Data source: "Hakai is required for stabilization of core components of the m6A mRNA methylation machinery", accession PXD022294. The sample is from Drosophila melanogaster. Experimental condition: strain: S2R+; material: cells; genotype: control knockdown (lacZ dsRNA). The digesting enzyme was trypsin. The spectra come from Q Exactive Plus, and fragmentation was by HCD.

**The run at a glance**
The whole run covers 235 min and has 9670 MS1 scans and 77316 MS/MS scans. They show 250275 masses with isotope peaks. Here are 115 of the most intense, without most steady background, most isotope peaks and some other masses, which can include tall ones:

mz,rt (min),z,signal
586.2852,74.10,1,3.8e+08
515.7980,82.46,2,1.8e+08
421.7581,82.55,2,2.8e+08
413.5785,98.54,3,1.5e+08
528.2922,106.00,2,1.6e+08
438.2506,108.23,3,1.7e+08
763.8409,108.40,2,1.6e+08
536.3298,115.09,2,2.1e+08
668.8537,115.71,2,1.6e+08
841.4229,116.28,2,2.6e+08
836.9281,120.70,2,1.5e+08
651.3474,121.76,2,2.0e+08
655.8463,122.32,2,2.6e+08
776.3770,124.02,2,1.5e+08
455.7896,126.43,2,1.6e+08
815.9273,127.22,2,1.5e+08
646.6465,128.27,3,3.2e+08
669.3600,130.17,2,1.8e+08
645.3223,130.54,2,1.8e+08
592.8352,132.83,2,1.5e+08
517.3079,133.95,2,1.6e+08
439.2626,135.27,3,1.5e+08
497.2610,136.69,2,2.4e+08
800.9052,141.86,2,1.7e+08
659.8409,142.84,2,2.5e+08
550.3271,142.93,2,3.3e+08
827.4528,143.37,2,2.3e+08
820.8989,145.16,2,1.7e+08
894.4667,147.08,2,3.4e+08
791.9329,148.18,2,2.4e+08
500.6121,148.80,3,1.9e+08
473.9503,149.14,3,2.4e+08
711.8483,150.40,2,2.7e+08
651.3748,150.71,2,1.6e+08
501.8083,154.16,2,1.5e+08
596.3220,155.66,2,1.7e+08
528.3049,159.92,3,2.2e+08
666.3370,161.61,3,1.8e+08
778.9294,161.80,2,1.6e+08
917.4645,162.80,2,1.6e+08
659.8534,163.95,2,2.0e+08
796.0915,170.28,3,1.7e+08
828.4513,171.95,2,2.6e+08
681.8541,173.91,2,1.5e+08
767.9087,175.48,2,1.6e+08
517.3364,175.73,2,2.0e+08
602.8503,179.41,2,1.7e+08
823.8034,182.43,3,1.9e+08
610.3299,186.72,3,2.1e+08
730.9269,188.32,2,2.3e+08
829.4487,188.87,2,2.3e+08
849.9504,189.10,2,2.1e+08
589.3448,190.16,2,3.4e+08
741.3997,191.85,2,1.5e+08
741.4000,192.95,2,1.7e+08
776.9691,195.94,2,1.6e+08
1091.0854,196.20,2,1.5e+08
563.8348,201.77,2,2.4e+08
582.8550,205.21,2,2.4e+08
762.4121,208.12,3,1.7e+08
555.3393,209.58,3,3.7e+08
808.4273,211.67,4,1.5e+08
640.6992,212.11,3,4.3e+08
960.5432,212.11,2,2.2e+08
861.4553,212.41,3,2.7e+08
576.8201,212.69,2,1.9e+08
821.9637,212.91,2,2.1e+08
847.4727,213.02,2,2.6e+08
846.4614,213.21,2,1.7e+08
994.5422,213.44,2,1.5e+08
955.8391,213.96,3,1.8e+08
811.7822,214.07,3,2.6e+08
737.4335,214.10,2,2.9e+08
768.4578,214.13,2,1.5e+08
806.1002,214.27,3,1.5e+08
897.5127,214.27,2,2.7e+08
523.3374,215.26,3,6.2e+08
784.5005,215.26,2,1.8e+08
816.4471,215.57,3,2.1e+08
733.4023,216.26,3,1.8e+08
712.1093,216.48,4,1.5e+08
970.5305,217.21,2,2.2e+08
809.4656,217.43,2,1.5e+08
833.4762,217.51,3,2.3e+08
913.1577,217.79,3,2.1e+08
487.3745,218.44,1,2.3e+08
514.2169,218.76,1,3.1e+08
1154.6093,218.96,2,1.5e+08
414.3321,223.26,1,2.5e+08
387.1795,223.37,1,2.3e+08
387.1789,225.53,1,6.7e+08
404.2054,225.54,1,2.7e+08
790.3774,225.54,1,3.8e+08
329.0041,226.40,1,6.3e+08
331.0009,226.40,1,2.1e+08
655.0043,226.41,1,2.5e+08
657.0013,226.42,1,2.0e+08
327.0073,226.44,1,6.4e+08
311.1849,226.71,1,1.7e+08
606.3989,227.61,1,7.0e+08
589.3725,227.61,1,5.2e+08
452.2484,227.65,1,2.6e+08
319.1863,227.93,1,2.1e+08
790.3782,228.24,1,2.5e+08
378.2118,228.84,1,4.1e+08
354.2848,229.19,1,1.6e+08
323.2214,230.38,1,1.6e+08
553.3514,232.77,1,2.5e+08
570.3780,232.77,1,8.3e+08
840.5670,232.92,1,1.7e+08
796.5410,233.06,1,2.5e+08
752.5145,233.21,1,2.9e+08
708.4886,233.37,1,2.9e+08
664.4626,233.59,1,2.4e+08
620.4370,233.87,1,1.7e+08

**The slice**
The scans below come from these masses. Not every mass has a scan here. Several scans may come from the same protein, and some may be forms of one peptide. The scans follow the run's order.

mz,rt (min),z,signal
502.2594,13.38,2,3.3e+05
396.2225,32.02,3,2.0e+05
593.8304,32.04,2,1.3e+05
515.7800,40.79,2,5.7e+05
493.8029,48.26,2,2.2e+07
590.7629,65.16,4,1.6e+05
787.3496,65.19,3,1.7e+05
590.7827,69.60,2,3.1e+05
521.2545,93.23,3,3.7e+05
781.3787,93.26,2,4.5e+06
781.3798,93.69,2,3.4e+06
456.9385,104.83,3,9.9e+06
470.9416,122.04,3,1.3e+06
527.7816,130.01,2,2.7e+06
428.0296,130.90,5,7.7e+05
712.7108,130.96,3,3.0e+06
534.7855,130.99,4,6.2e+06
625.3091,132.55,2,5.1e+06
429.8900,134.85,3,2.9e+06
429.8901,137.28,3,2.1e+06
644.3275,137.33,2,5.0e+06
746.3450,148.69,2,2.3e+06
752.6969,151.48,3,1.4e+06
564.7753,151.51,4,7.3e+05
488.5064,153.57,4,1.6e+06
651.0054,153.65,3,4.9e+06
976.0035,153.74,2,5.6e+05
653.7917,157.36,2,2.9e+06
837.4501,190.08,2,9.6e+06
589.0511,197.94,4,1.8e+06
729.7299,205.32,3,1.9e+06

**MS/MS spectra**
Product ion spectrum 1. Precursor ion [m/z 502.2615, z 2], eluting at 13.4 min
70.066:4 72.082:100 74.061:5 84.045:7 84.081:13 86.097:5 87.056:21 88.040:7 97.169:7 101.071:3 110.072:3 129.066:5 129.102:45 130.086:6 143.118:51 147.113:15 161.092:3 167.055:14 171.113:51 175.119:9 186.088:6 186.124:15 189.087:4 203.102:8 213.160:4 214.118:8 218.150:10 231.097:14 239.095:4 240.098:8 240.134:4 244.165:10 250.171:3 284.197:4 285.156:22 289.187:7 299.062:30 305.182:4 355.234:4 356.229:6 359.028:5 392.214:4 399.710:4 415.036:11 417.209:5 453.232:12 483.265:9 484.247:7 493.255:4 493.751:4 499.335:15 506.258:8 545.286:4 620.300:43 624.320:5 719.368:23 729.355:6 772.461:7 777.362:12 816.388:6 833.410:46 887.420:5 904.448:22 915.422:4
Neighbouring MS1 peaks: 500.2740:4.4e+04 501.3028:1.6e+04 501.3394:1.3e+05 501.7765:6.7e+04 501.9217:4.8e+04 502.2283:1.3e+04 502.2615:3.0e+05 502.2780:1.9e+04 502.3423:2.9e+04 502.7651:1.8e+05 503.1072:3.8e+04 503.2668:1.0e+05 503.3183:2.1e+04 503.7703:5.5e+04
Top hit: VANVNNSSAK
Confidence: 99%
From: DENN domain-containing protein Crag (Crag, Q9W3D3)
Peak identities: [(147.113, "y1 +K"), (218.150, "y2 +A"), (305.182, "y3 +S"), (392.214, "y4 +S"), (506.258, "y5 +N"), (620.300, "y6 +N"), (719.368, "y7 +V"), (833.410, "y8 +N"), (417.209, "y8(2+)"), (904.448, "y9 +A"), (171.113, "b2 +VA"), (285.156, "b3 +N"), (129.102, "y1-H2O"), (130.086, "y1-NH3"), (816.388, "y8-NH3"), (887.420, "y9-NH3"), (143.118, "a2"), (493.255, "prec-H2O(2+)"), (493.751, "prec-NH3(2+)"), (186.088, "int(AN)"), (186.124, "int(NV-CO)"), (214.118, "int(NV)"), (72.082, "immonium V"), (84.081, "immonium K-NH3"), (87.056, "immonium N")]

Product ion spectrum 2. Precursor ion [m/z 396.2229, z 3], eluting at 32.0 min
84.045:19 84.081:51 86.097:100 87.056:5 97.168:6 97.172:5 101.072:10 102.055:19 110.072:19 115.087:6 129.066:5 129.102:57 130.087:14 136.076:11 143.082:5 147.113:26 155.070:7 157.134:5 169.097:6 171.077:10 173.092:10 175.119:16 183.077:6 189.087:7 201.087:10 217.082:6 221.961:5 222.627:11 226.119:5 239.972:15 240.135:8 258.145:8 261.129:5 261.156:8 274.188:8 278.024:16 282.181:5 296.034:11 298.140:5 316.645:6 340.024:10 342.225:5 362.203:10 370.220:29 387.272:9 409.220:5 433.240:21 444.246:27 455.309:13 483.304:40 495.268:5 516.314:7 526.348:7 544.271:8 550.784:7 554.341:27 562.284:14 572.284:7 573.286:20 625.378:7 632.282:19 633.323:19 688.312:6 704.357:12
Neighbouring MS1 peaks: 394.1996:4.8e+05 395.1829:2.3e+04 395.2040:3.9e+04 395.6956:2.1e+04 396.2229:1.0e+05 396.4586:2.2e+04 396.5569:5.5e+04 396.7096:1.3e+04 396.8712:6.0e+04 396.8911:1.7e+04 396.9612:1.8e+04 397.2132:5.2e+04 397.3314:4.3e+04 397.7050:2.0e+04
Top hit: RAAALAAEATNK
Confidence: 99%
From: Probable protein phosphatase CG10417 (CG10417, Q7K4Q5)
Peak identities: [(147.113, "y1 +K"), (261.156, "y2 +N"), (362.203, "y3 +T"), (433.240, "y4 +A"), (562.284, "y5 +E"), (633.323, "y6 +A"), (704.357, "y7 +A"), (409.220, "y8(2+) +L"), (370.220, "b4"), (483.304, "b5 +L"), (554.341, "b6 +A"), (625.378, "b7 +A"), (129.102, "y1-H2O"), (130.087, "y1-NH3"), (173.092, "y3-NH3(2+)"), (544.271, "y5-H2O"), (342.225, "a4"), (455.309, "a5"), (526.348, "a6"), (84.045, "immonium E-H2O"), (84.081, "immonium K-NH3"), (86.097, "immonium L/I"), (87.056, "immonium N"), (102.055, "immonium E")]

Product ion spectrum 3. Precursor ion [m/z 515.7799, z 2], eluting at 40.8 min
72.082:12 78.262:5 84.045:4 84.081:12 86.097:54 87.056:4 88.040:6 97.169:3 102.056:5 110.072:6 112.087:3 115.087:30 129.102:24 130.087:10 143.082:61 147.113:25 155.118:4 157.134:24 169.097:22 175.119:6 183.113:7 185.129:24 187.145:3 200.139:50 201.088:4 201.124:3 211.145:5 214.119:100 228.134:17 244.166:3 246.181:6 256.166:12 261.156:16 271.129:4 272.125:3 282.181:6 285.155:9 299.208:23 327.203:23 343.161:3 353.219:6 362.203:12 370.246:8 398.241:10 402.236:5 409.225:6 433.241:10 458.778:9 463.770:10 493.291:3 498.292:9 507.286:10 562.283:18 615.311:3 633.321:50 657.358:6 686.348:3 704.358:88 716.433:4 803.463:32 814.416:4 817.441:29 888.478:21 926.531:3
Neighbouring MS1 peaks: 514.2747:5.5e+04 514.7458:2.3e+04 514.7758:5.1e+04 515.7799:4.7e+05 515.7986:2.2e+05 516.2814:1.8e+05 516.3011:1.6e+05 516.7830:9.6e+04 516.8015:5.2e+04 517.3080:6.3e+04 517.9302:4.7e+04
Against scan 2, the neutral mass is about 156.10 Da lighter. The peaks in common include scan 2's y1, y2, y3, y4, y5, y6, y7 and y8(2+). Moved by the same mass: that scan's b4 to 214.119 (b3 here), b5 to 327.203 (b4 here), b6 to 398.241 (b5 here).
Top hit: AAALAAEATNK
Confidence: 99%
From: Probable protein phosphatase CG10417 (CG10417, Q7K4Q5)
Peak identities: [(147.113, "y1 +K"), (261.156, "y2 +N"), (362.203, "y3 +T"), (433.241, "y4 +A"), (562.283, "y5 +E"), (633.321, "y6 +A"), (704.358, "y7 +A"), (817.441, "y8 +L"), (409.225, "y8(2+)"), (888.478, "y9 +A"), (143.082, "b2 +AA"), (214.119, "b3 +A"), (327.203, "b4 +L"), (398.241, "b5 +A"), (129.102, "y1-H2O"), (130.087, "y1-NH3"), (615.311, "y6-H2O"), (686.348, "y7-H2O"), (115.087, "a2"), (299.208, "a4"), (370.246, "a5"), (157.134, "int(AL-CO)"), (185.129, "int(AL)"), (201.088, "int(AE)"), (256.166, "int(AAL)"), (272.125, "int(AAE)"), (343.161, "int(AAEA)"), (84.045, "immonium E-H2O"), (84.081, "immonium K-NH3"), (86.097, "immonium L/I"), (87.056, "immonium N"), (102.056, "immonium E")]

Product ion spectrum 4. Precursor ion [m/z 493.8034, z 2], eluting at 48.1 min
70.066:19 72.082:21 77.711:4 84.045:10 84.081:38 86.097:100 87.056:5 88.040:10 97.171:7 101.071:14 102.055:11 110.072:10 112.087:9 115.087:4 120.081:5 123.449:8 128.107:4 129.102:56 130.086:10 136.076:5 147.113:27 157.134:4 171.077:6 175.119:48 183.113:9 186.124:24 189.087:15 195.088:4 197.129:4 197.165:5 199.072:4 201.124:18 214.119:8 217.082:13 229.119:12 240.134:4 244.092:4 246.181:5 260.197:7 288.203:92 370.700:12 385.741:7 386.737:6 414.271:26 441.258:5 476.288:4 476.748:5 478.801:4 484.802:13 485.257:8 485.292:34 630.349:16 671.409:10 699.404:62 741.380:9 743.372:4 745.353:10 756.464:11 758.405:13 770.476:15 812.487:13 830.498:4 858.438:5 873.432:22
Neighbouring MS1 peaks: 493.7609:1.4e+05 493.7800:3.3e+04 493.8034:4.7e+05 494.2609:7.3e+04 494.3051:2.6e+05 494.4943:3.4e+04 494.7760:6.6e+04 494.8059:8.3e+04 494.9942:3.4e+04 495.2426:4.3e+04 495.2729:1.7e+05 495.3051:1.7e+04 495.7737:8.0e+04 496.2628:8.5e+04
Top hit: none found

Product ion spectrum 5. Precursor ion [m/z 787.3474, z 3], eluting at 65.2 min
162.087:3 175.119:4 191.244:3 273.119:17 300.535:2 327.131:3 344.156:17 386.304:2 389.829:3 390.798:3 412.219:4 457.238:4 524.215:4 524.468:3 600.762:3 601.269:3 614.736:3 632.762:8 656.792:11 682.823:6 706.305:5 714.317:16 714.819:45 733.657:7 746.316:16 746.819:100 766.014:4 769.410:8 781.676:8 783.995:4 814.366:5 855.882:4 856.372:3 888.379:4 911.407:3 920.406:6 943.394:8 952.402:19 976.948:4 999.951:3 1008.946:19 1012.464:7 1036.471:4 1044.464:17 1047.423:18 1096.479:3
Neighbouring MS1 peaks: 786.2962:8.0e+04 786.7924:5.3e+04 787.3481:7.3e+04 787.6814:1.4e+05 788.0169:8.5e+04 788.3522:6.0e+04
Top hit: SGQAIEM[Oxidation]SIDHKPEDDEEASR
Confidence: 90%
From: Probable protein phosphatase CG10417 (CG10417, Q7K4Q5)
Peak identities: [(175.119, "y1 +R"), (706.305, "y6"), (1047.423, "y9 +PED"), (524.215, "y9(2+)"), (656.792, "y11(2+) +HK"), (814.366, "y14(2+) +SID"), (952.402, "y16(2+) +EM[Oxidation]"), (1008.946, "y17(2+) +I"), (1044.464, "y18(2+) +A"), (273.119, "b3 +SGQ"), (344.156, "b4 +A"), (457.238, "b5 +I"), (920.406, "y16-CH4SO(2+)"), (943.394, "y16-H2O(2+)"), (976.948, "y17-CH4SO(2+)"), (1012.464, "y18-CH4SO(2+)"), (327.131, "b4-NH3"), (766.014, "prec-CH4SO(3+)"), (781.676, "prec-NH3(3+)")]

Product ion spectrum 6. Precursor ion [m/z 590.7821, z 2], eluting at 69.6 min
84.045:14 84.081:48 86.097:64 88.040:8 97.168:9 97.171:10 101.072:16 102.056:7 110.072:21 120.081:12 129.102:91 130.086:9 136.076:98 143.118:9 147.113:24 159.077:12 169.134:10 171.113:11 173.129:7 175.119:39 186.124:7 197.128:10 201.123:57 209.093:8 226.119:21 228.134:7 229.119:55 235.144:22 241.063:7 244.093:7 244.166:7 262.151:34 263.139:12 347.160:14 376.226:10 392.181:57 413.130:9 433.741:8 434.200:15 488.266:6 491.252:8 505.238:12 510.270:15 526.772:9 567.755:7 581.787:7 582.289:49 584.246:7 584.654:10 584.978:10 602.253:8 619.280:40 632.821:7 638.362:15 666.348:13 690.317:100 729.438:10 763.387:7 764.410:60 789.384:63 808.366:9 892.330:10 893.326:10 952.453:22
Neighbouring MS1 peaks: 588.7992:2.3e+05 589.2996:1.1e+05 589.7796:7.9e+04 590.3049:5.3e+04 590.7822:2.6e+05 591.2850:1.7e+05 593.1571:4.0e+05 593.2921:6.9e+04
Top hit: DLYVANAGDSR
Confidence: 99%
From: Probable protein phosphatase CG10417 (CG10417, Q7K4Q5)
Peak identities: [(175.119, "y1 +R"), (262.151, "y2 +S"), (434.200, "y4 +GD"), (505.238, "y5 +A"), (619.280, "y6 +N"), (690.317, "y7 +A"), (789.384, "y8 +V"), (952.453, "y9 +Y"), (229.119, "b2 +DL"), (392.181, "b3 +Y"), (491.252, "b4 +V"), (602.253, "y6-NH3"), (88.040, "a1"), (201.123, "a2"), (143.118, "int(VA-CO)"), (171.113, "int(VA)"), (235.144, "int(YV-CO)"), (244.093, "int(AGD)"), (263.139, "int(YV)"), (376.226, "int(LYV)"), (86.097, "immonium L/I"), (136.076, "immonium Y")]

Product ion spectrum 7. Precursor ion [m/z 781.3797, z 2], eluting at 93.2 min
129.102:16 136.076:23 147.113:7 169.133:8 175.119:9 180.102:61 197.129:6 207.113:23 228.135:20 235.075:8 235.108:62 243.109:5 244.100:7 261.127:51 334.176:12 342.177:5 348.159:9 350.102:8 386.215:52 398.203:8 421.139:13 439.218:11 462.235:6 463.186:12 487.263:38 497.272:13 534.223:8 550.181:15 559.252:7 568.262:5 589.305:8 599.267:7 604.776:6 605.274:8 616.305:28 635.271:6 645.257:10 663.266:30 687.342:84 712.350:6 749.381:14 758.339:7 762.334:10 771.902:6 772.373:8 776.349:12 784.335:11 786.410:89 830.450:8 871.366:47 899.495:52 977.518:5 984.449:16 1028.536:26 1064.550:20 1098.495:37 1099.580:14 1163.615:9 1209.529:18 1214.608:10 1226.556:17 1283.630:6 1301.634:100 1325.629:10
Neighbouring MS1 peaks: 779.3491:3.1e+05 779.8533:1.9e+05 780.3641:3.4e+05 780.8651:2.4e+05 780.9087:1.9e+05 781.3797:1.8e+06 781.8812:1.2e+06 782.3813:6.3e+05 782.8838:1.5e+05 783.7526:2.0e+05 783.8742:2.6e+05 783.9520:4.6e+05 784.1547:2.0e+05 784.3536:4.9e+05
Top hit: IM[Oxidation]SDAEIVAETPGGR
Confidence: 99%
From: DENN domain-containing protein Crag (Crag, Q9W3D3)
Peak identities: [(175.119, "y1 +R"), (386.215, "y4 +PGG"), (487.263, "y5 +T"), (616.305, "y6 +E"), (687.342, "y7 +A"), (786.410, "y8 +V"), (899.495, "y9 +I"), (1028.536, "y10 +E"), (1099.580, "y11 +A"), (1214.608, "y12 +D"), (1301.634, "y13 +S"), (261.127, "b2 +IM[Oxidation]"), (348.159, "b3 +S"), (463.186, "b4 +D"), (534.223, "b5 +A"), (663.266, "b6 +E"), (776.349, "b7 +I"), (1283.630, "y13-H2O"), (197.129, "b2-CH4SO"), (599.267, "b6-CH4SO"), (645.257, "b6-H2O"), (712.350, "b7-CH4SO"), (758.339, "b7-H2O"), (635.271, "a6"), (749.381, "prec-CH4SO(2+)"), (772.373, "prec-H2O(2+)"), (235.075, "int(M[Oxidation]S)"), (350.102, "int(M[Oxidation]SD)"), (421.139, "int(M[Oxidation]SDA)")]

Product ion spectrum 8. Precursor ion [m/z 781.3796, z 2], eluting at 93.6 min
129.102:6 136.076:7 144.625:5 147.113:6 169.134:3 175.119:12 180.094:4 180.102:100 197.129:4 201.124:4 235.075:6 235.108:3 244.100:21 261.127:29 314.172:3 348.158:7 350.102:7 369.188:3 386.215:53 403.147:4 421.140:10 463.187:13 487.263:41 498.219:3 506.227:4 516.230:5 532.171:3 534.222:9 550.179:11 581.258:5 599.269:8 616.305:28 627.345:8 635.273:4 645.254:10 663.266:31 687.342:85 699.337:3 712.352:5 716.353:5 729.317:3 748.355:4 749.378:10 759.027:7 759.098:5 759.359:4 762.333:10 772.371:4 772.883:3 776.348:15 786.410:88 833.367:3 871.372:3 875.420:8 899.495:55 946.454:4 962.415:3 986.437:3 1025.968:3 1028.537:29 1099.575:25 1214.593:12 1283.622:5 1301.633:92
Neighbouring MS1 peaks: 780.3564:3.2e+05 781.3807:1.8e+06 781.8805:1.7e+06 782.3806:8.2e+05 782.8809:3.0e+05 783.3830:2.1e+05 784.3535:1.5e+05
The same precursor as scan 7 and at about the same time. Recurring here: scan 7's y6, y7, y8, y9, y10, y11, y12 and y13.
Top hit: IM[Oxidation]SDAEIVAETPGGR
Confidence: 99%
From: DENN domain-containing protein Crag (Crag, Q9W3D3)
Peak identities: [(175.119, "y1 +R"), (386.215, "y4 +PGG"), (487.263, "y5 +T"), (616.305, "y6 +E"), (687.342, "y7 +A"), (786.410, "y8 +V"), (899.495, "y9 +I"), (1028.537, "y10 +E"), (1099.575, "y11 +A"), (1214.593, "y12 +D"), (1301.633, "y13 +S"), (261.127, "b2 +IM[Oxidation]"), (348.158, "b3 +S"), (463.187, "b4 +D"), (534.222, "b5 +A"), (663.266, "b6 +E"), (776.348, "b7 +I"), (875.420, "b8 +V"), (946.454, "b9 +A"), (369.188, "y4-NH3"), (1283.622, "y13-H2O"), (197.129, "b2-CH4SO"), (599.269, "b6-CH4SO"), (645.254, "b6-H2O"), (712.352, "b7-CH4SO"), (506.227, "a5"), (635.273, "a6"), (748.355, "a7"), (749.378, "prec-CH4SO(2+)"), (772.371, "prec-H2O(2+)"), (235.075, "int(M[Oxidation]S)"), (314.172, "int(AEI)"), (350.102, "int(M[Oxidation]SD)"), (403.147, "int(SDAE)"), (421.140, "int(M[Oxidation]SDA)")]

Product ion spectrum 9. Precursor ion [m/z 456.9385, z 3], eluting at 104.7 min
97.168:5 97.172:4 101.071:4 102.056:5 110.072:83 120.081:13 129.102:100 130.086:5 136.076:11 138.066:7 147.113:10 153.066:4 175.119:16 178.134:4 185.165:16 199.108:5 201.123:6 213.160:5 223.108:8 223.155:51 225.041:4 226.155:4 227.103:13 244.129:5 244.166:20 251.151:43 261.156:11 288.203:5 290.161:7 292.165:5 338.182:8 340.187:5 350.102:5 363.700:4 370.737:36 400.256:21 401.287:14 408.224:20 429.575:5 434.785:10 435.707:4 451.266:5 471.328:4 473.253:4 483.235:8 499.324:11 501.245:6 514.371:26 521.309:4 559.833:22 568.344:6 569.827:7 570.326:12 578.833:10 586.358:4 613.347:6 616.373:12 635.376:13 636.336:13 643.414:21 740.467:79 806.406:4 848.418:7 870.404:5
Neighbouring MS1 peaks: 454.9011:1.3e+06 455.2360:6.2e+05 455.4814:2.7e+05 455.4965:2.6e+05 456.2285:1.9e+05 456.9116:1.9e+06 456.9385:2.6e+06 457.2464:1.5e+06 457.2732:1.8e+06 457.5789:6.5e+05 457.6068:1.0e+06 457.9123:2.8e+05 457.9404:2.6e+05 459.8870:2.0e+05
Top hit: HISYKPEILLR
Confidence: 99%
From: DENN domain-containing protein Crag (Crag, Q9W3D3)
Peak identities: [(175.119, "y1 +R"), (288.203, "y2 +L"), (401.287, "y3 +L"), (514.371, "y4 +I"), (643.414, "y5 +E"), (740.467, "y6 +P"), (370.737, "y6(2+)"), (434.785, "y7(2+) +K"), (559.833, "y9(2+) +SY"), (616.373, "y10(2+) +I"), (251.151, "b2 +HI"), (338.182, "b3 +S"), (501.245, "b4 +Y"), (363.700, "b6(2+) +KP"), (483.235, "b4-H2O"), (223.155, "a2"), (473.253, "a4"), (451.266, "prec-NH3(3+)"), (199.108, "int(PE-CO)"), (201.123, "int(IS)"), (226.155, "int(KP)"), (227.103, "int(PE)"), (292.165, "int(YK)"), (340.187, "int(PEI)"), (102.056, "immonium E"), (110.072, "immonium H"), (136.076, "immonium Y")]
Probably mixed in: KASLVSM[Oxidation]DIFNK/3 at m/z 456.91, with y1 147.113, y2 261.156, b4 400.256, y3 408.224, b5 499.324, y4 521.309, b6 586.358, y5 636.336, b8 848.418, y7 870.404

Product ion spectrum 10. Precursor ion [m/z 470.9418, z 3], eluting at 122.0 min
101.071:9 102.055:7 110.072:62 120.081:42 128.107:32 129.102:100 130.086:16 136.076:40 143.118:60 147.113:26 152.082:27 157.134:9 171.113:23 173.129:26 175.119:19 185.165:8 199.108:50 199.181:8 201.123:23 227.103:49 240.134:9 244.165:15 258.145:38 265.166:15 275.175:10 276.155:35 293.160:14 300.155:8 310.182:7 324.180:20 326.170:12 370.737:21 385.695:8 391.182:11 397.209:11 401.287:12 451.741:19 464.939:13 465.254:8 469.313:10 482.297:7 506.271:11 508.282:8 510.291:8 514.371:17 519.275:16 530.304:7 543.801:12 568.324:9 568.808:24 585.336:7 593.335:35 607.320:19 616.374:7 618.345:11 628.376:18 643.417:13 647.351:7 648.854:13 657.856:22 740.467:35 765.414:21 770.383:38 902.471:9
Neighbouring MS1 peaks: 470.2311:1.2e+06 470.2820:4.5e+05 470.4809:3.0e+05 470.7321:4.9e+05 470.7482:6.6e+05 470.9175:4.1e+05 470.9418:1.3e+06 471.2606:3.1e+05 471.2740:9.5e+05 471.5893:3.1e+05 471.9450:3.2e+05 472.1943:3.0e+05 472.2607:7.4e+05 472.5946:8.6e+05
Relative to scan 9, the neutral mass is about 42.01 Da heavier. Recurring here: that scan's y1, y3, y4, y5, y6, y6(2+) and y10(2+). Shifted by that mass: that scan's b2 to 293.160.
Top hit: [Acetyl]-HISYKPEILLR
Confidence: 55%
From: DENN domain-containing protein Crag (Crag, Q9W3D3), if the peptide is right
Peak identities: [(175.119, "y1 +R"), (401.287, "y3 +LL"), (514.371, "y4 +I"), (643.417, "y5 +E"), (740.467, "y6 +P"), (370.737, "y6(2+)"), (616.374, "y10(2+)"), (293.160, "b2 +[Acetyl]-HI"), (152.082, "a1"), (265.166, "a2"), (464.939, "prec-H2O(3+)"), (102.055, "immonium E"), (110.072, "immonium H"), (136.076, "immonium Y")]

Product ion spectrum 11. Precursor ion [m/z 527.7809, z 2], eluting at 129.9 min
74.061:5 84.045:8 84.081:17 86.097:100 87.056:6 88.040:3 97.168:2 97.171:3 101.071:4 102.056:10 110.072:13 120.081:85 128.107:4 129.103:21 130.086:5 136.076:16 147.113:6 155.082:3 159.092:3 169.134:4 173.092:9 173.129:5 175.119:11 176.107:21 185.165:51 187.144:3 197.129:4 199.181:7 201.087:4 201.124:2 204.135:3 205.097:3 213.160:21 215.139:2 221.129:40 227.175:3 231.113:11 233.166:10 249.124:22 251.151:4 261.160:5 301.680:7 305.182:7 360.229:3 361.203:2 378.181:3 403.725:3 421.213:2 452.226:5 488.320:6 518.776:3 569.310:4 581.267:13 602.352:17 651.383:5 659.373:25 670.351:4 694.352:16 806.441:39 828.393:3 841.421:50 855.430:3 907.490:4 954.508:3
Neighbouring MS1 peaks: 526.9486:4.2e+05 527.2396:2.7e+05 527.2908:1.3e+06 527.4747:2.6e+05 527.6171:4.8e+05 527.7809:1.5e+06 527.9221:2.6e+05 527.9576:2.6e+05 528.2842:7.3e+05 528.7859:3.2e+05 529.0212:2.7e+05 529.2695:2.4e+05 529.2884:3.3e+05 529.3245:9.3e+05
Top hit: FTFGPSLTGK
Confidence: 99%
From: a variant or close relative of DENN domain-containing protein Crag (Crag, Q9W3D3)
Peak identities: [(147.113, "y1 +K"), (204.135, "y2 +G"), (305.182, "y3 +T"), (602.352, "y6 +PSL"), (301.680, "y6(2+)"), (659.373, "y7 +G"), (806.441, "y8 +F"), (403.725, "y8(2+)"), (907.490, "y9 +T"), (249.124, "b2 +FT"), (129.103, "y1-H2O"), (130.086, "y1-NH3"), (231.113, "b2-H2O"), (378.181, "b3-H2O"), (221.129, "a2"), (518.776, "prec-H2O(2+)"), (155.082, "int(GP)"), (173.129, "int(SL-CO)"), (187.144, "int(LT-CO)"), (197.129, "int(LT-H2O)"), (201.124, "int(SL)"), (205.097, "int(FG)"), (215.139, "int(LT)"), (74.061, "immonium T"), (84.081, "immonium K-NH3"), (86.097, "immonium L/I"), (120.081, "immonium F")]

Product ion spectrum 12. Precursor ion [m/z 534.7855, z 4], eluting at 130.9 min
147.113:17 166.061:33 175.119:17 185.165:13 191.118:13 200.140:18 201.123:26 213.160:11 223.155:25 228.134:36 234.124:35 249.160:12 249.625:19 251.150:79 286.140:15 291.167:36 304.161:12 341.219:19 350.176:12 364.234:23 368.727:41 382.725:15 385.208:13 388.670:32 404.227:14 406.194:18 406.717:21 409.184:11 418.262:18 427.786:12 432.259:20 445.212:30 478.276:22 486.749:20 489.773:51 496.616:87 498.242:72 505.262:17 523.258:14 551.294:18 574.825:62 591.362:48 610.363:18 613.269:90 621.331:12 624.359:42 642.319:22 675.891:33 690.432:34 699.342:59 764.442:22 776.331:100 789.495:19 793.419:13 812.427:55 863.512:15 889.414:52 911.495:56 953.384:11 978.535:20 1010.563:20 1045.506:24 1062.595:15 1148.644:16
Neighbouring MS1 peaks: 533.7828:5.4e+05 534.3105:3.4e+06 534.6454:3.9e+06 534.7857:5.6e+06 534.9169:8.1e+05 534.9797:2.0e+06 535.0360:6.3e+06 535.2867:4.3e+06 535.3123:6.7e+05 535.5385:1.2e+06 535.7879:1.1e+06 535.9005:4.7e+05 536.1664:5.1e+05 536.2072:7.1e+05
Top hit: GKDRPPLVDIGVLYDGHER
Confidence: 99%
From: DENN domain-containing protein Crag (Crag, Q9W3D3)
Peak identities: [(175.119, "y1 +R"), (304.161, "y2 +E"), (498.242, "y4 +GH"), (249.625, "y4(2+)"), (613.269, "y5 +D"), (776.331, "y6 +Y"), (388.670, "y6(2+)"), (889.414, "y7 +L"), (445.212, "y7(2+)"), (1045.506, "y9 +GV"), (523.258, "y9(2+)"), (764.442, "b7"), (382.725, "b7(2+)"), (863.512, "b8 +V"), (432.259, "b8(2+)"), (978.535, "b9 +D"), (489.773, "b9(2+)"), (1148.644, "b11 +IG"), (574.825, "b11(2+)"), (624.359, "b12(2+) +V"), (286.140, "int(DIG)"), (385.208, "int(VDIG)")]

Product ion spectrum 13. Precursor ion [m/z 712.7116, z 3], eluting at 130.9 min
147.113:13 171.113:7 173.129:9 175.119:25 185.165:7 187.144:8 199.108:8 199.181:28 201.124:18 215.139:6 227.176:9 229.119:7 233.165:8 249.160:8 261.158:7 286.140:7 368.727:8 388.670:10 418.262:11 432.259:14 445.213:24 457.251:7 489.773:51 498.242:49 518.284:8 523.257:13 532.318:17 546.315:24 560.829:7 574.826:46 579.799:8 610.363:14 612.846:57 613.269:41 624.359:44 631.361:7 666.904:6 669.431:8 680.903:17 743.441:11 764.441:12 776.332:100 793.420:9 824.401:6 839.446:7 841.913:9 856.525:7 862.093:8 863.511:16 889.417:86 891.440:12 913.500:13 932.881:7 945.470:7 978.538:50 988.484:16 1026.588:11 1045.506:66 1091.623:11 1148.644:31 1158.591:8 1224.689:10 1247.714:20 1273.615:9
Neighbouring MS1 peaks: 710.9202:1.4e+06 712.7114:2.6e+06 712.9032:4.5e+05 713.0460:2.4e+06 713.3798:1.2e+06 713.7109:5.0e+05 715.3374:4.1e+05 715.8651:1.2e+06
Same neutral mass as scan 12, in a different charge state and at about the same time. Recurring here: scan 12's y4, y5, y6, y6(2+), y7, y7(2+), y9 and y9(2+).
Top hit: GKDRPPLVDIGVLYDGHER
Confidence: 99%
From: DENN domain-containing protein Crag (Crag, Q9W3D3)
Peak identities: [(175.119, "y1 +R"), (498.242, "y4 +GHE"), (613.269, "y5 +D"), (776.332, "y6 +Y"), (388.670, "y6(2+)"), (889.417, "y7 +L"), (445.213, "y7(2+)"), (988.484, "y8 +V"), (1045.506, "y9 +G"), (523.257, "y9(2+)"), (1158.591, "y10 +I"), (579.799, "y10(2+)"), (1273.615, "y11 +D"), (457.251, "b4"), (764.441, "b7 +PPL"), (863.511, "b8 +V"), (432.259, "b8(2+)"), (978.538, "b9 +D"), (489.773, "b9(2+)"), (1091.623, "b10 +I"), (546.315, "b10(2+)"), (1148.644, "b11 +G"), (574.826, "b11(2+)"), (1247.714, "b12 +V"), (624.359, "b12(2+)"), (680.903, "b13(2+) +L"), (839.446, "b16-H2O(2+)"), (171.113, "int(IG)"), (229.119, "int(DI)"), (286.140, "int(DIG)")]
Probably mixed in: VTPTLDEPVNIVK/2 at m/z 712.90, with y1 147.113, b2 201.124, y6 669.431, y8 913.500, y9 1026.588, y11 1224.689

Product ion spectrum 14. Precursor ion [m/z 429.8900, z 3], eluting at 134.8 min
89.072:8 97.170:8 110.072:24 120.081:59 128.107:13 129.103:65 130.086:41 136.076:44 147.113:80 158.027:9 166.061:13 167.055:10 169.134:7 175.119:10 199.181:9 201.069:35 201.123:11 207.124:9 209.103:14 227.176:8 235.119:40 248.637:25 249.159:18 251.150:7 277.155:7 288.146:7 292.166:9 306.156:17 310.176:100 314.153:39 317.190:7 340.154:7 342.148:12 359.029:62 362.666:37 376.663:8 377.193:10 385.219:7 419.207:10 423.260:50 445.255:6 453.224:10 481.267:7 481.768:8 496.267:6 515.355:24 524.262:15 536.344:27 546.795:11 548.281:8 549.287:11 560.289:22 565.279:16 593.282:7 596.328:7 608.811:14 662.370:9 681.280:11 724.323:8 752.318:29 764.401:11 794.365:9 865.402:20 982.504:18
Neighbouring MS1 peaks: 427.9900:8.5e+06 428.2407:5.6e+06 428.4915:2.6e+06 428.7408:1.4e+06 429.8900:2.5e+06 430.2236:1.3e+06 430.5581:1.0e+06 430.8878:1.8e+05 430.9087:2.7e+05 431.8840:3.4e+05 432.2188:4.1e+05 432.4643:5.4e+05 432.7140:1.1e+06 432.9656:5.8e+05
Top hit: APHAFC[Nethylmaleimide]LIYK
Confidence: 99%
From: DENN domain-containing protein Crag (Crag, Q9W3D3)
Peak identities: [(147.113, "y1 +K"), (310.176, "y2 +Y"), (423.260, "y3 +I"), (536.344, "y4 +L"), (764.401, "y5 +C[Nethylmaleimide]"), (982.504, "y7 +AF"), (560.289, "y8(2+) +H"), (608.811, "y9(2+) +P"), (306.156, "b3 +APH"), (377.193, "b4 +A"), (524.262, "b5 +F"), (752.318, "b6 +C[Nethylmaleimide]"), (376.663, "b6(2+)"), (865.402, "b7 +L"), (129.103, "y1-H2O"), (130.086, "y1-NH3"), (292.166, "y2-H2O"), (288.146, "b3-H2O"), (496.267, "a5"), (724.323, "a6"), (199.181, "int(LI-CO)"), (207.124, "int(PH-CO)"), (209.103, "int(HA)"), (227.176, "int(LI)"), (235.119, "int(PH)"), (249.159, "int(IY-CO)"), (277.155, "int(IY)"), (314.153, "int(C[Nethylmaleimide]L-CO)"), (342.148, "int(C[Nethylmaleimide]L)"), (453.224, "int(PHAF)"), (681.280, "int(PHAFC[Nethylmaleimide])"), (794.365, "int(PHAFC[Nethylmaleimide]L)"), (110.072, "immonium H"), (120.081, "immonium F"), (136.076, "immonium Y")]

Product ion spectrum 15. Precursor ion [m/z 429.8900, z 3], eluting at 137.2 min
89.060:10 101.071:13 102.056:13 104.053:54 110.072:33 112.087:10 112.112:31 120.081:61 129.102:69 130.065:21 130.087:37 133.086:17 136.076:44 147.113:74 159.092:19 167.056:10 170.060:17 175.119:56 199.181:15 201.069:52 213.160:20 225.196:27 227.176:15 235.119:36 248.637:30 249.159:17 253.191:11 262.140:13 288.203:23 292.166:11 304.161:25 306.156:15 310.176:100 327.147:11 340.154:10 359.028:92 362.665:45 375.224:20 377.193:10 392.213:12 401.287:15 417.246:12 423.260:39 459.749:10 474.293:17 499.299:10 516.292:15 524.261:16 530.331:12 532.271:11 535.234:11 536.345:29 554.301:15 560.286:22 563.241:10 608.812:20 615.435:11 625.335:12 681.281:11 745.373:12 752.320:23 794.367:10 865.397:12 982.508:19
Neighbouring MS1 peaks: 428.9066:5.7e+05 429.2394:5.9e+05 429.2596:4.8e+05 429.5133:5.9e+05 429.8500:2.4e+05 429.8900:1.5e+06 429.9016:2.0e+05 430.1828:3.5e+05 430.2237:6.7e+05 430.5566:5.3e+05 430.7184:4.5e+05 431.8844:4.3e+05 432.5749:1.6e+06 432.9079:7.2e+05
The same precursor as scan 14, but 2 min later. Recurring here: that scan's b7, y1, y2, y3, y4, y7, y8(2+) and y9(2+).
Top hit: APHAFC[Nethylmaleimide]LIYK
Confidence: 99%
From: DENN domain-containing protein Crag (Crag, Q9W3D3)
Peak identities: [(147.113, "y1 +K"), (310.176, "y2 +Y"), (423.260, "y3 +I"), (536.345, "y4 +L"), (982.508, "y7 +AFC[Nethylmaleimide]"), (560.286, "y8(2+) +H"), (608.812, "y9(2+) +P"), (306.156, "b3 +APH"), (377.193, "b4 +A"), (524.261, "b5 +F"), (752.320, "b6 +C[Nethylmaleimide]"), (865.397, "b7 +L"), (129.102, "y1-H2O"), (130.087, "y1-NH3"), (292.166, "y2-H2O"), (681.281, "int(PHAFC[Nethylmaleimide])"), (794.367, "int(PHAFC[Nethylmaleimide]L)"), (110.072, "immonium H"), (120.081, "immonium F"), (136.076, "immonium Y")]

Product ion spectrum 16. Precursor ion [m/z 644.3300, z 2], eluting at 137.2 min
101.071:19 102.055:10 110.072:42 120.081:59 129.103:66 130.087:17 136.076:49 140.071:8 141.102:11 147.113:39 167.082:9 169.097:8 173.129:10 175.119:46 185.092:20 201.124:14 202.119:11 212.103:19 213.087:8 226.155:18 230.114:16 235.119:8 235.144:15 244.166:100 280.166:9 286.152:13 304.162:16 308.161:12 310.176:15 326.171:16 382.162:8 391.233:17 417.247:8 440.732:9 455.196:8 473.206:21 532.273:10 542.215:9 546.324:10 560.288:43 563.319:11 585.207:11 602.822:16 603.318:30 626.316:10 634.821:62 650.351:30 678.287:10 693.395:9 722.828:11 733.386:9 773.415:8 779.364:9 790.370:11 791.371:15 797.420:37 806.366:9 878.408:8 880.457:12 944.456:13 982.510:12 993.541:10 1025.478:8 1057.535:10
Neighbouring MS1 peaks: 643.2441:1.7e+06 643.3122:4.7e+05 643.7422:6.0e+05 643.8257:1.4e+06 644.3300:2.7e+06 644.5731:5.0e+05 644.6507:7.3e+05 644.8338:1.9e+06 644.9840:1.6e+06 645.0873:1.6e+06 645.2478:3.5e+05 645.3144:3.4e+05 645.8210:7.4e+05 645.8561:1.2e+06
Top hit: QTLM[Oxidation]FSATFPK with an M+1 precursor
Confidence: 90%
From: ATP-dependent RNA helicase bel (bel, Q9VHP0)
Peak identities: [(147.113, "y1 +K"), (244.166, "y2 +P"), (391.233, "y3 +F"), (563.319, "y5 +AT"), (650.351, "y6 +S"), (797.420, "y7 +F"), (944.456, "y8 +M[Oxidation]"), (1057.535, "y9 +L"), (230.114, "b2 +QT"), (129.103, "y1-H2O"), (130.087, "y1-NH3"), (226.155, "y2-H2O"), (880.457, "y8-CH4SO"), (993.541, "y9-CH4SO"), (212.103, "b2-H2O"), (213.087, "b2-NH3"), (326.171, "b3-NH3"), (473.206, "b4-NH3"), (878.408, "b8-H2O"), (1025.478, "b9-H2O"), (101.071, "a1"), (202.119, "a2"), (634.821, "prec-H2O(2+)"), (120.081, "immonium F")]

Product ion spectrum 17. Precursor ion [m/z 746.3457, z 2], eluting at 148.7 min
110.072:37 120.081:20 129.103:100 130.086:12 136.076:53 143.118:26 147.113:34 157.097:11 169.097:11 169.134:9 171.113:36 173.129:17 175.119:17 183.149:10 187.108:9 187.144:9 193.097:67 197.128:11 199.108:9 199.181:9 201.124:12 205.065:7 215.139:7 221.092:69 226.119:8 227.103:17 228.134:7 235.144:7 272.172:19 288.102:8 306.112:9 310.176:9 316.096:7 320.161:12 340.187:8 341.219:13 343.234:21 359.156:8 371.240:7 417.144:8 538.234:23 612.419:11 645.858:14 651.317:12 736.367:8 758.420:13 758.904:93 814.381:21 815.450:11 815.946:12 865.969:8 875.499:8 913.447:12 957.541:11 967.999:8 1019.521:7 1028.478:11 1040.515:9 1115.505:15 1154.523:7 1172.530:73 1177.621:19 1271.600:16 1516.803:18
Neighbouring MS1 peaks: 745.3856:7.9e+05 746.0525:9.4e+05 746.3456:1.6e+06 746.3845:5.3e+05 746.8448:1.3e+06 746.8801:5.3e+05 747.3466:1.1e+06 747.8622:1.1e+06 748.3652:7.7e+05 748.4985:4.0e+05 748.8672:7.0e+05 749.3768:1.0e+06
Top hit: GYVGSDVYLC[Nethylmaleimide]YK
Confidence: 99%
From: DENN domain-containing protein Crag (Crag, Q9W3D3)
Peak identities: [(147.113, "y1 +K"), (310.176, "y2 +Y"), (538.234, "y3 +C[Nethylmaleimide]"), (651.317, "y4 +L"), (814.381, "y5 +Y"), (913.447, "y6 +V"), (1028.478, "y7 +D"), (1115.505, "y8 +S"), (1172.530, "y9 +G"), (1271.600, "y10 +V"), (221.092, "b2 +GY"), (320.161, "b3 +V"), (129.103, "y1-H2O"), (130.086, "y1-NH3"), (1154.523, "y9-H2O"), (193.097, "a2"), (359.156, "int(VGSD)"), (136.076, "immonium Y")]

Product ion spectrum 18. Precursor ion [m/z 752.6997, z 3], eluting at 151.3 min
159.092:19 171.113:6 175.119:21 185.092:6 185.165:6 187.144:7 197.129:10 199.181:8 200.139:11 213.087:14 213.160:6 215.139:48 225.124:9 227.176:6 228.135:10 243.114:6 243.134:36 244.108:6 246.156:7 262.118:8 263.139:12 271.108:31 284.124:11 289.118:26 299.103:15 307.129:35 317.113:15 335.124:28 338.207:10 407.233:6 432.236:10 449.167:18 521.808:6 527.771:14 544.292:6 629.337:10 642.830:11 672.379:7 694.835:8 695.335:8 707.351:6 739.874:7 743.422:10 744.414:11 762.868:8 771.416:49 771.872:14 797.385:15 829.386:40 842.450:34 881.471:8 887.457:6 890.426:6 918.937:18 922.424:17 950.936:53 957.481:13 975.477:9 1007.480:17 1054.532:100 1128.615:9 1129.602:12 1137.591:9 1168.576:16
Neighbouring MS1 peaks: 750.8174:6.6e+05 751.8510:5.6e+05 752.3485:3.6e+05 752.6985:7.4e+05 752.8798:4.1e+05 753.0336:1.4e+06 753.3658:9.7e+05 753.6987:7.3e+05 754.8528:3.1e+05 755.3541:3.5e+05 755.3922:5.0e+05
Top hit: ELLGWDEEFGAQHSLHM[Oxidation]IK
Confidence: 99%
From: DENN domain-containing protein Crag (Crag, Q9W3D3)
Peak identities: [(407.233, "y3 +M[Oxidation]IK"), (544.292, "y4 +H"), (744.414, "y6 +SL"), (881.471, "y7 +H"), (1137.591, "y10 +GAQ"), (642.830, "y11(2+) +F"), (707.351, "y12(2+) +E"), (771.872, "y13(2+) +E"), (829.386, "y14(2+) +D"), (922.424, "y15(2+) +W"), (950.936, "y16(2+) +G"), (1007.480, "y17(2+) +L"), (243.134, "b2 +EL"), (432.236, "y7-H2O(2+)"), (739.874, "y13-CH4SO(2+)"), (762.868, "y13-H2O(2+)"), (797.385, "y14-CH4SO(2+)"), (890.426, "y15-CH4SO(2+)"), (918.937, "y16-CH4SO(2+)"), (975.477, "y17-CH4SO(2+)"), (225.124, "b2-H2O"), (338.207, "b3-H2O"), (215.139, "a2"), (159.092, "immonium W")]

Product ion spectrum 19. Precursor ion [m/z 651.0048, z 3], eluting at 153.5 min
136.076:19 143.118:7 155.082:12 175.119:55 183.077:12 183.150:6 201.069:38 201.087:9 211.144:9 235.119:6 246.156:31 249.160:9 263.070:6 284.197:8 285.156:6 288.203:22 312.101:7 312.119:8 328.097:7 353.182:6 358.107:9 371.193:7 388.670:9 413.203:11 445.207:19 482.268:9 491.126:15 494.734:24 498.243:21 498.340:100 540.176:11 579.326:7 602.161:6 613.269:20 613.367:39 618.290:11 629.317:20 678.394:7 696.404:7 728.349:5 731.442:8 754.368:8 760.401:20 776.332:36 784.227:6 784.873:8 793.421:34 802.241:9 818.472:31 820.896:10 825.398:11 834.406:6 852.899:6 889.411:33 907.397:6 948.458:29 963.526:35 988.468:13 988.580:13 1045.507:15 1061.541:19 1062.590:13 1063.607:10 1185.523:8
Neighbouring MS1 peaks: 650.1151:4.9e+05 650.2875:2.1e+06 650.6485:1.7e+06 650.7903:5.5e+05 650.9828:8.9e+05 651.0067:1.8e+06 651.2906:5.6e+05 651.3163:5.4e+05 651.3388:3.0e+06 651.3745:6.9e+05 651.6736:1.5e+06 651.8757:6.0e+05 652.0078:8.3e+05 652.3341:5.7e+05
Compared with scan 12, the neutral mass is about 185.12 Da lighter. The peaks in common include that scan's y1, y4, y5, y6, y6(2+), y7, y7(2+) and y9. Shifted by that mass, divided by the ion's charge: that scan's b7 to 579.326 (b5 here), b8 to 678.394 (b6 here), b9 to 793.421 (b7 here), b11 to 963.526 (b9 here), b11(2+) to 482.268 (b9(2+) here).
Top hit: DRPPLVDIGVLYDGHER
Confidence: 99%
From: DENN domain-containing protein Crag (Crag, Q9W3D3)
Peak identities: [(175.119, "y1 +R"), (498.243, "y4 +GHE"), (613.269, "y5 +D"), (776.332, "y6 +Y"), (388.670, "y6(2+)"), (889.411, "y7 +L"), (445.207, "y7(2+)"), (1045.507, "y9 +GV"), (579.326, "b5"), (678.394, "b6 +V"), (793.421, "b7 +D"), (963.526, "b9 +IG"), (482.268, "b9(2+)"), (1062.590, "b10 +V"), (136.076, "immonium Y")]

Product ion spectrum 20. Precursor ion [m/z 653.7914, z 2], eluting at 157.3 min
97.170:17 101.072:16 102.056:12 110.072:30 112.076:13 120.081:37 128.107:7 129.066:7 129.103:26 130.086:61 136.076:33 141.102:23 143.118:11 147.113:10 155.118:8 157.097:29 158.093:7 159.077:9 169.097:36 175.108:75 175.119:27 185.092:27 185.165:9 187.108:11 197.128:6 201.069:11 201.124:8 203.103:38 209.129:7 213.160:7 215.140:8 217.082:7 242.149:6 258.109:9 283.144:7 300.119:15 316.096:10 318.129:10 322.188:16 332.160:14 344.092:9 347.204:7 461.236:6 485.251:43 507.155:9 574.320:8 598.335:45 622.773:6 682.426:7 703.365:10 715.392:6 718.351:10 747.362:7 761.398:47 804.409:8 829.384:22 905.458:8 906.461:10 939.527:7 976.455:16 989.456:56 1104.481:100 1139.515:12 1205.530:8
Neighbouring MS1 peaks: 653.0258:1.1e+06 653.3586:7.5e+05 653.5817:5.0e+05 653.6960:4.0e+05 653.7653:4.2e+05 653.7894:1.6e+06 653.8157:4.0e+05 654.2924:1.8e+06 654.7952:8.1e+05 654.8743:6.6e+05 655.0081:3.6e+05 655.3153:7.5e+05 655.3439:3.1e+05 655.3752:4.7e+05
Top hit: TTDC[Nethylmaleimide]YIYFR
Confidence: 99%
From: DENN domain-containing protein Crag (Crag, Q9W3D3)
Peak identities: [(175.119, "y1 +R"), (322.188, "y2 +F"), (485.251, "y3 +Y"), (598.335, "y4 +I"), (761.398, "y5 +Y"), (989.456, "y6 +C[Nethylmaleimide]"), (1104.481, "y7 +D"), (1205.530, "y8 +T"), (203.103, "b2 +TT"), (318.129, "b3 +D"), (158.093, "y1-NH3"), (185.092, "b2-H2O"), (300.119, "b3-H2O"), (175.108, "a2"), (217.082, "int(TD)"), (316.096, "int(DC[Nethylmaleimide]-CO)"), (344.092, "int(DC[Nethylmaleimide])"), (507.155, "int(DC[Nethylmaleimide]Y)"), (120.081, "immonium F"), (136.076, "immonium Y")]
Probably mixed in: KAQLQIEQLTTELANEK/3 at m/z 653.02, with y1 147.113, y4 461.236, y5 574.320, b6 682.426, y6 703.365, y7 804.409, y8 905.458, b8 939.527

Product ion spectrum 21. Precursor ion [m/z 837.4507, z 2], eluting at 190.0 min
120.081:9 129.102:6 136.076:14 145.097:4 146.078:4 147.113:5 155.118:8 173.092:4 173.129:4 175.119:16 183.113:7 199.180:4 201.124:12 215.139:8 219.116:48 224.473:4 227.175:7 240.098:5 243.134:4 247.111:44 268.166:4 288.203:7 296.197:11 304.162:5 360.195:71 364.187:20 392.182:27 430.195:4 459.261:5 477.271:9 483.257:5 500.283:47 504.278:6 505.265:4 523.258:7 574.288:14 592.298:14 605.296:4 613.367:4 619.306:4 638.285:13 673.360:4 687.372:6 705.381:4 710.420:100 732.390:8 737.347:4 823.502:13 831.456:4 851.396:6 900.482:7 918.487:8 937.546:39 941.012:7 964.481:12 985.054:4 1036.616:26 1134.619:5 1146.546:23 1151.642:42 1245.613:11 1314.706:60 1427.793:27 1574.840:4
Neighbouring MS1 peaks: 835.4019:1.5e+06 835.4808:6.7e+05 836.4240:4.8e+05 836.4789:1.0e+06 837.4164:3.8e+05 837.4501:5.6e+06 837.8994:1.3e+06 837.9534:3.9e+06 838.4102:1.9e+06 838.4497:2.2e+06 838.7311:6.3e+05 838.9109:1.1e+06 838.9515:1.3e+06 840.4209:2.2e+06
Top hit: M[Oxidation]VLYDVNIPIPVER
Confidence: 99%
From: DENN domain-containing protein Crag (Crag, Q9W3D3)
Peak identities: [(175.119, "y1 +R"), (304.162, "y2 +E"), (500.283, "y4 +PV"), (613.367, "y5 +I"), (710.420, "y6 +P"), (823.502, "y7 +I"), (937.546, "y8 +N"), (1036.616, "y9 +V"), (1151.642, "y10 +D"), (1314.706, "y11 +Y"), (1427.793, "y12 +L"), (247.111, "b2 +M[Oxidation]V"), (360.195, "b3 +L"), (523.258, "b4 +Y"), (638.285, "b5 +D"), (737.347, "b6 +V"), (851.396, "b7 +N"), (964.481, "b8 +I"), (483.257, "y4-NH3"), (1134.619, "y10-NH3"), (183.113, "b2-CH4SO"), (296.197, "b3-CH4SO"), (459.261, "b4-CH4SO"), (574.288, "b5-CH4SO"), (673.360, "b6-CH4SO"), (900.482, "b8-CH4SO"), (219.116, "a2"), (392.182, "int(LYD)"), (136.076, "immonium Y")]
Probably mixed in: TAEQVC[Nethylmaleimide]SVLDSLER/2 at m/z 837.90, with b2 173.092, b4 430.195, y4 504.278, y5 619.306, y6 732.390, y7 831.456, y8 918.487, y9 1146.546, y10 1245.613

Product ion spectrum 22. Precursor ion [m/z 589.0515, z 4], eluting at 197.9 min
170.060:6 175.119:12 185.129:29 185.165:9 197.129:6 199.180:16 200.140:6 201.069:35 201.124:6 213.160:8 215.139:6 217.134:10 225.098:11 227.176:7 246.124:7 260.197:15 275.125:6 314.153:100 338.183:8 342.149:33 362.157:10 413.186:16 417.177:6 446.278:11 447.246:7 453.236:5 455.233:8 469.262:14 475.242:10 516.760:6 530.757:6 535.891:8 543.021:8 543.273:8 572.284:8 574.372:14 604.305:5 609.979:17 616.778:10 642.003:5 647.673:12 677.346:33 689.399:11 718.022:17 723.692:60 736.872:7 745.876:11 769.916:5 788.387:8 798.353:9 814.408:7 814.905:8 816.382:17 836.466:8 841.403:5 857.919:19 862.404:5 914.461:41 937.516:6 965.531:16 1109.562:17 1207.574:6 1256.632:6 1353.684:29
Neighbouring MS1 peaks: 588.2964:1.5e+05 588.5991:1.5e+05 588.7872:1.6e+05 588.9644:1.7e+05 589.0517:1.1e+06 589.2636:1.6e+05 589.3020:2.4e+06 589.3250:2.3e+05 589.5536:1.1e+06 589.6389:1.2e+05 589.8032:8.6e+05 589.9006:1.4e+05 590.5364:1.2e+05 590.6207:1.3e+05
Top hit: AIC[Nethylmaleimide]LLSHHPFGDTFDKWLK
Confidence: 99%
From: DENN domain-containing protein Crag (Crag, Q9W3D3)
Peak identities: [(260.197, "y2 +LK"), (446.278, "y3 +W"), (574.372, "y4 +K"), (689.399, "y5 +D"), (836.466, "y6 +F"), (937.516, "y7 +T"), (469.262, "y7(2+)"), (1109.562, "y9 +GD"), (1256.632, "y10 +F"), (1353.684, "y11 +P"), (677.346, "y11(2+)"), (745.876, "y12(2+) +H"), (814.408, "y13(2+) +H"), (543.273, "y13(3+)"), (857.919, "y14(2+) +S"), (572.284, "y14(3+)"), (914.461, "y15(2+) +L"), (609.979, "y15(3+)"), (647.673, "y16(3+) +L"), (723.692, "y17(3+) +C[Nethylmaleimide]"), (543.021, "y17(4+)"), (185.129, "b2 +AI"), (413.186, "b3 +C[Nethylmaleimide]"), (736.872, "y12-H2O(2+)"), (199.180, "int(LL-CO)"), (201.124, "int(LS)"), (225.098, "int(SH)"), (227.176, "int(LL)"), (275.125, "int(HH)"), (314.153, "int(IC[Nethylmaleimide]-CO)"), (338.183, "int(LSH)"), (342.149, "int(IC[Nethylmaleimide])"), (362.157, "int(SHH)"), (417.177, "int(PFGD)"), (455.233, "int(IC[Nethylmaleimide]L)"), (475.242, "int(LSHH)"), (814.905, "y13(2+) M+1")]

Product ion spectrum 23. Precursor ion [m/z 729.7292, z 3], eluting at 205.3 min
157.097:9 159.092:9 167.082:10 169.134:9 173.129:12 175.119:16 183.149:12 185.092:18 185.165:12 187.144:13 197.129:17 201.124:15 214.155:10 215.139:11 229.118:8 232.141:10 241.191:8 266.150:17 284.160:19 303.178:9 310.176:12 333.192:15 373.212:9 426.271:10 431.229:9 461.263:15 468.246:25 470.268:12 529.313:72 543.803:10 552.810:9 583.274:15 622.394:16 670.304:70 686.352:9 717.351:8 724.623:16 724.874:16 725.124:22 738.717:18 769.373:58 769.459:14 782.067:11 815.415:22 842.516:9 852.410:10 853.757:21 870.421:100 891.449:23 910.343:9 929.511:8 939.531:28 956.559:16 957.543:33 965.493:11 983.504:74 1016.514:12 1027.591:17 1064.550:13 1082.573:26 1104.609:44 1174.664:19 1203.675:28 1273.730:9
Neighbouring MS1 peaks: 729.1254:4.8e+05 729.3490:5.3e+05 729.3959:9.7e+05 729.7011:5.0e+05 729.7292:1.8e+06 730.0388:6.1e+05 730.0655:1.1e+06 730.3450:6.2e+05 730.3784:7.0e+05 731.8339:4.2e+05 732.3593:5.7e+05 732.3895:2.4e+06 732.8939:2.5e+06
Top hit: KPISPVFSTFVLTVSDGTYK with an M+1 precursor
Confidence: 99%
From: DENN domain-containing protein Crag (Crag, Q9W3D3)
Peak identities: [(310.176, "y2 +YK"), (468.246, "y4 +GT"), (583.274, "y5 +D"), (670.304, "y6 +S"), (769.373, "y7 +V"), (870.421, "y8 +T"), (983.504, "y9 +L"), (1082.573, "y10 +V"), (426.271, "b4"), (622.394, "b6 +PV"), (769.459, "b7 +F"), (957.543, "b9 +ST"), (1104.609, "b10 +F"), (552.810, "b10(2+)"), (1203.675, "b11 +V"), (852.410, "y8-H2O"), (965.493, "y9-H2O"), (939.531, "b9-H2O"), (470.268, "b9-H2O(2+)"), (543.803, "b10-H2O(2+)"), (157.097, "int(SP-CO)"), (167.082, "int(SP-H2O)"), (169.134, "int(PV-CO)"), (173.129, "int(IS-CO)"), (185.092, "int(SP)"), (187.144, "int(LT-CO)"), (197.129, "int(PV)"), (201.124, "int(IS)"), (215.139, "int(LT)"), (266.150, "int(SPV-H2O)"), (284.160, "int(SPV)"), (431.229, "int(SPVF)")]

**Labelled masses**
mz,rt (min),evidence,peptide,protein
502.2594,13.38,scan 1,VANVNNSSAK,Crag
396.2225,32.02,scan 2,RAAALAAEATNK,CG10417
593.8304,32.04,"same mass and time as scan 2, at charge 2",RAAALAAEATNK,CG10417
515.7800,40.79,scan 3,AAALAAEATNK,CG10417
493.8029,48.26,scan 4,unknown,-
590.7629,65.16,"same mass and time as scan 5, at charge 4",SGQAIEM[Oxidation]SIDHKPEDDEEASR,CG10417
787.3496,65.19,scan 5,SGQAIEM[Oxidation]SIDHKPEDDEEASR,CG10417
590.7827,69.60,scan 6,DLYVANAGDSR,CG10417
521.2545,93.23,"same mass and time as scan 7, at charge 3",IM[Oxidation]SDAEIVAETPGGR,Crag
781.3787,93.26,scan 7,IM[Oxidation]SDAEIVAETPGGR,Crag
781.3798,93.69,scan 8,IM[Oxidation]SDAEIVAETPGGR,Crag
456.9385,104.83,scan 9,HISYKPEILLR,Crag
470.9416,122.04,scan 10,[Acetyl]-HISYKPEILLR (uncertain),"Crag, if the peptide is right"
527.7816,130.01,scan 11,FTFGPSLTGK,a variant or close relative of Crag
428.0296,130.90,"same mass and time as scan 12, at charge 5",GKDRPPLVDIGVLYDGHER,Crag
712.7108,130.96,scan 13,GKDRPPLVDIGVLYDGHER,Crag
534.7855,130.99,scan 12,GKDRPPLVDIGVLYDGHER,Crag
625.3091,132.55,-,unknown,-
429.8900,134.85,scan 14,APHAFC[Nethylmaleimide]LIYK,Crag
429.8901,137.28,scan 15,APHAFC[Nethylmaleimide]LIYK,Crag
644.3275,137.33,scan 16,QTLM[Oxidation]FSATFPK with an M+1 precursor,bel
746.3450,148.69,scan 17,GYVGSDVYLC[Nethylmaleimide]YK,Crag
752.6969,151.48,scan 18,ELLGWDEEFGAQHSLHM[Oxidation]IK,Crag
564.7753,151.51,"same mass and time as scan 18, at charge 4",ELLGWDEEFGAQHSLHM[Oxidation]IK,Crag
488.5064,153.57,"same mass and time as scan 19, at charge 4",DRPPLVDIGVLYDGHER,Crag
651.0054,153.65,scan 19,DRPPLVDIGVLYDGHER,Crag
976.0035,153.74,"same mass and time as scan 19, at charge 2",DRPPLVDIGVLYDGHER,Crag
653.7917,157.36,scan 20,TTDC[Nethylmaleimide]YIYFR,Crag
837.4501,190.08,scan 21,M[Oxidation]VLYDVNIPIPVER,Crag
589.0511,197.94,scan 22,AIC[Nethylmaleimide]LLSHHPFGDTFDKWLK,Crag
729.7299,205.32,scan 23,KPISPVFSTFVLTVSDGTYK with an M+1 precursor,Crag

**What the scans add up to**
- Scans 1, 7, 8, 9, 11, 12, 13, 14, 15, 17, 18, 19, 20, 21, 22 and 23: 13 peptides of DENN domain-containing protein Crag (Crag, Q9W3D3) or of its close relatives. Scan 10 may belong here too.
- Scans 2, 3, 5 and 6: 4 peptides of Probable protein phosphatase CG10417 (CG10417, Q7K4Q5). These scans cover residues 182-193, 405-415 and 421-441 of its 662 residues.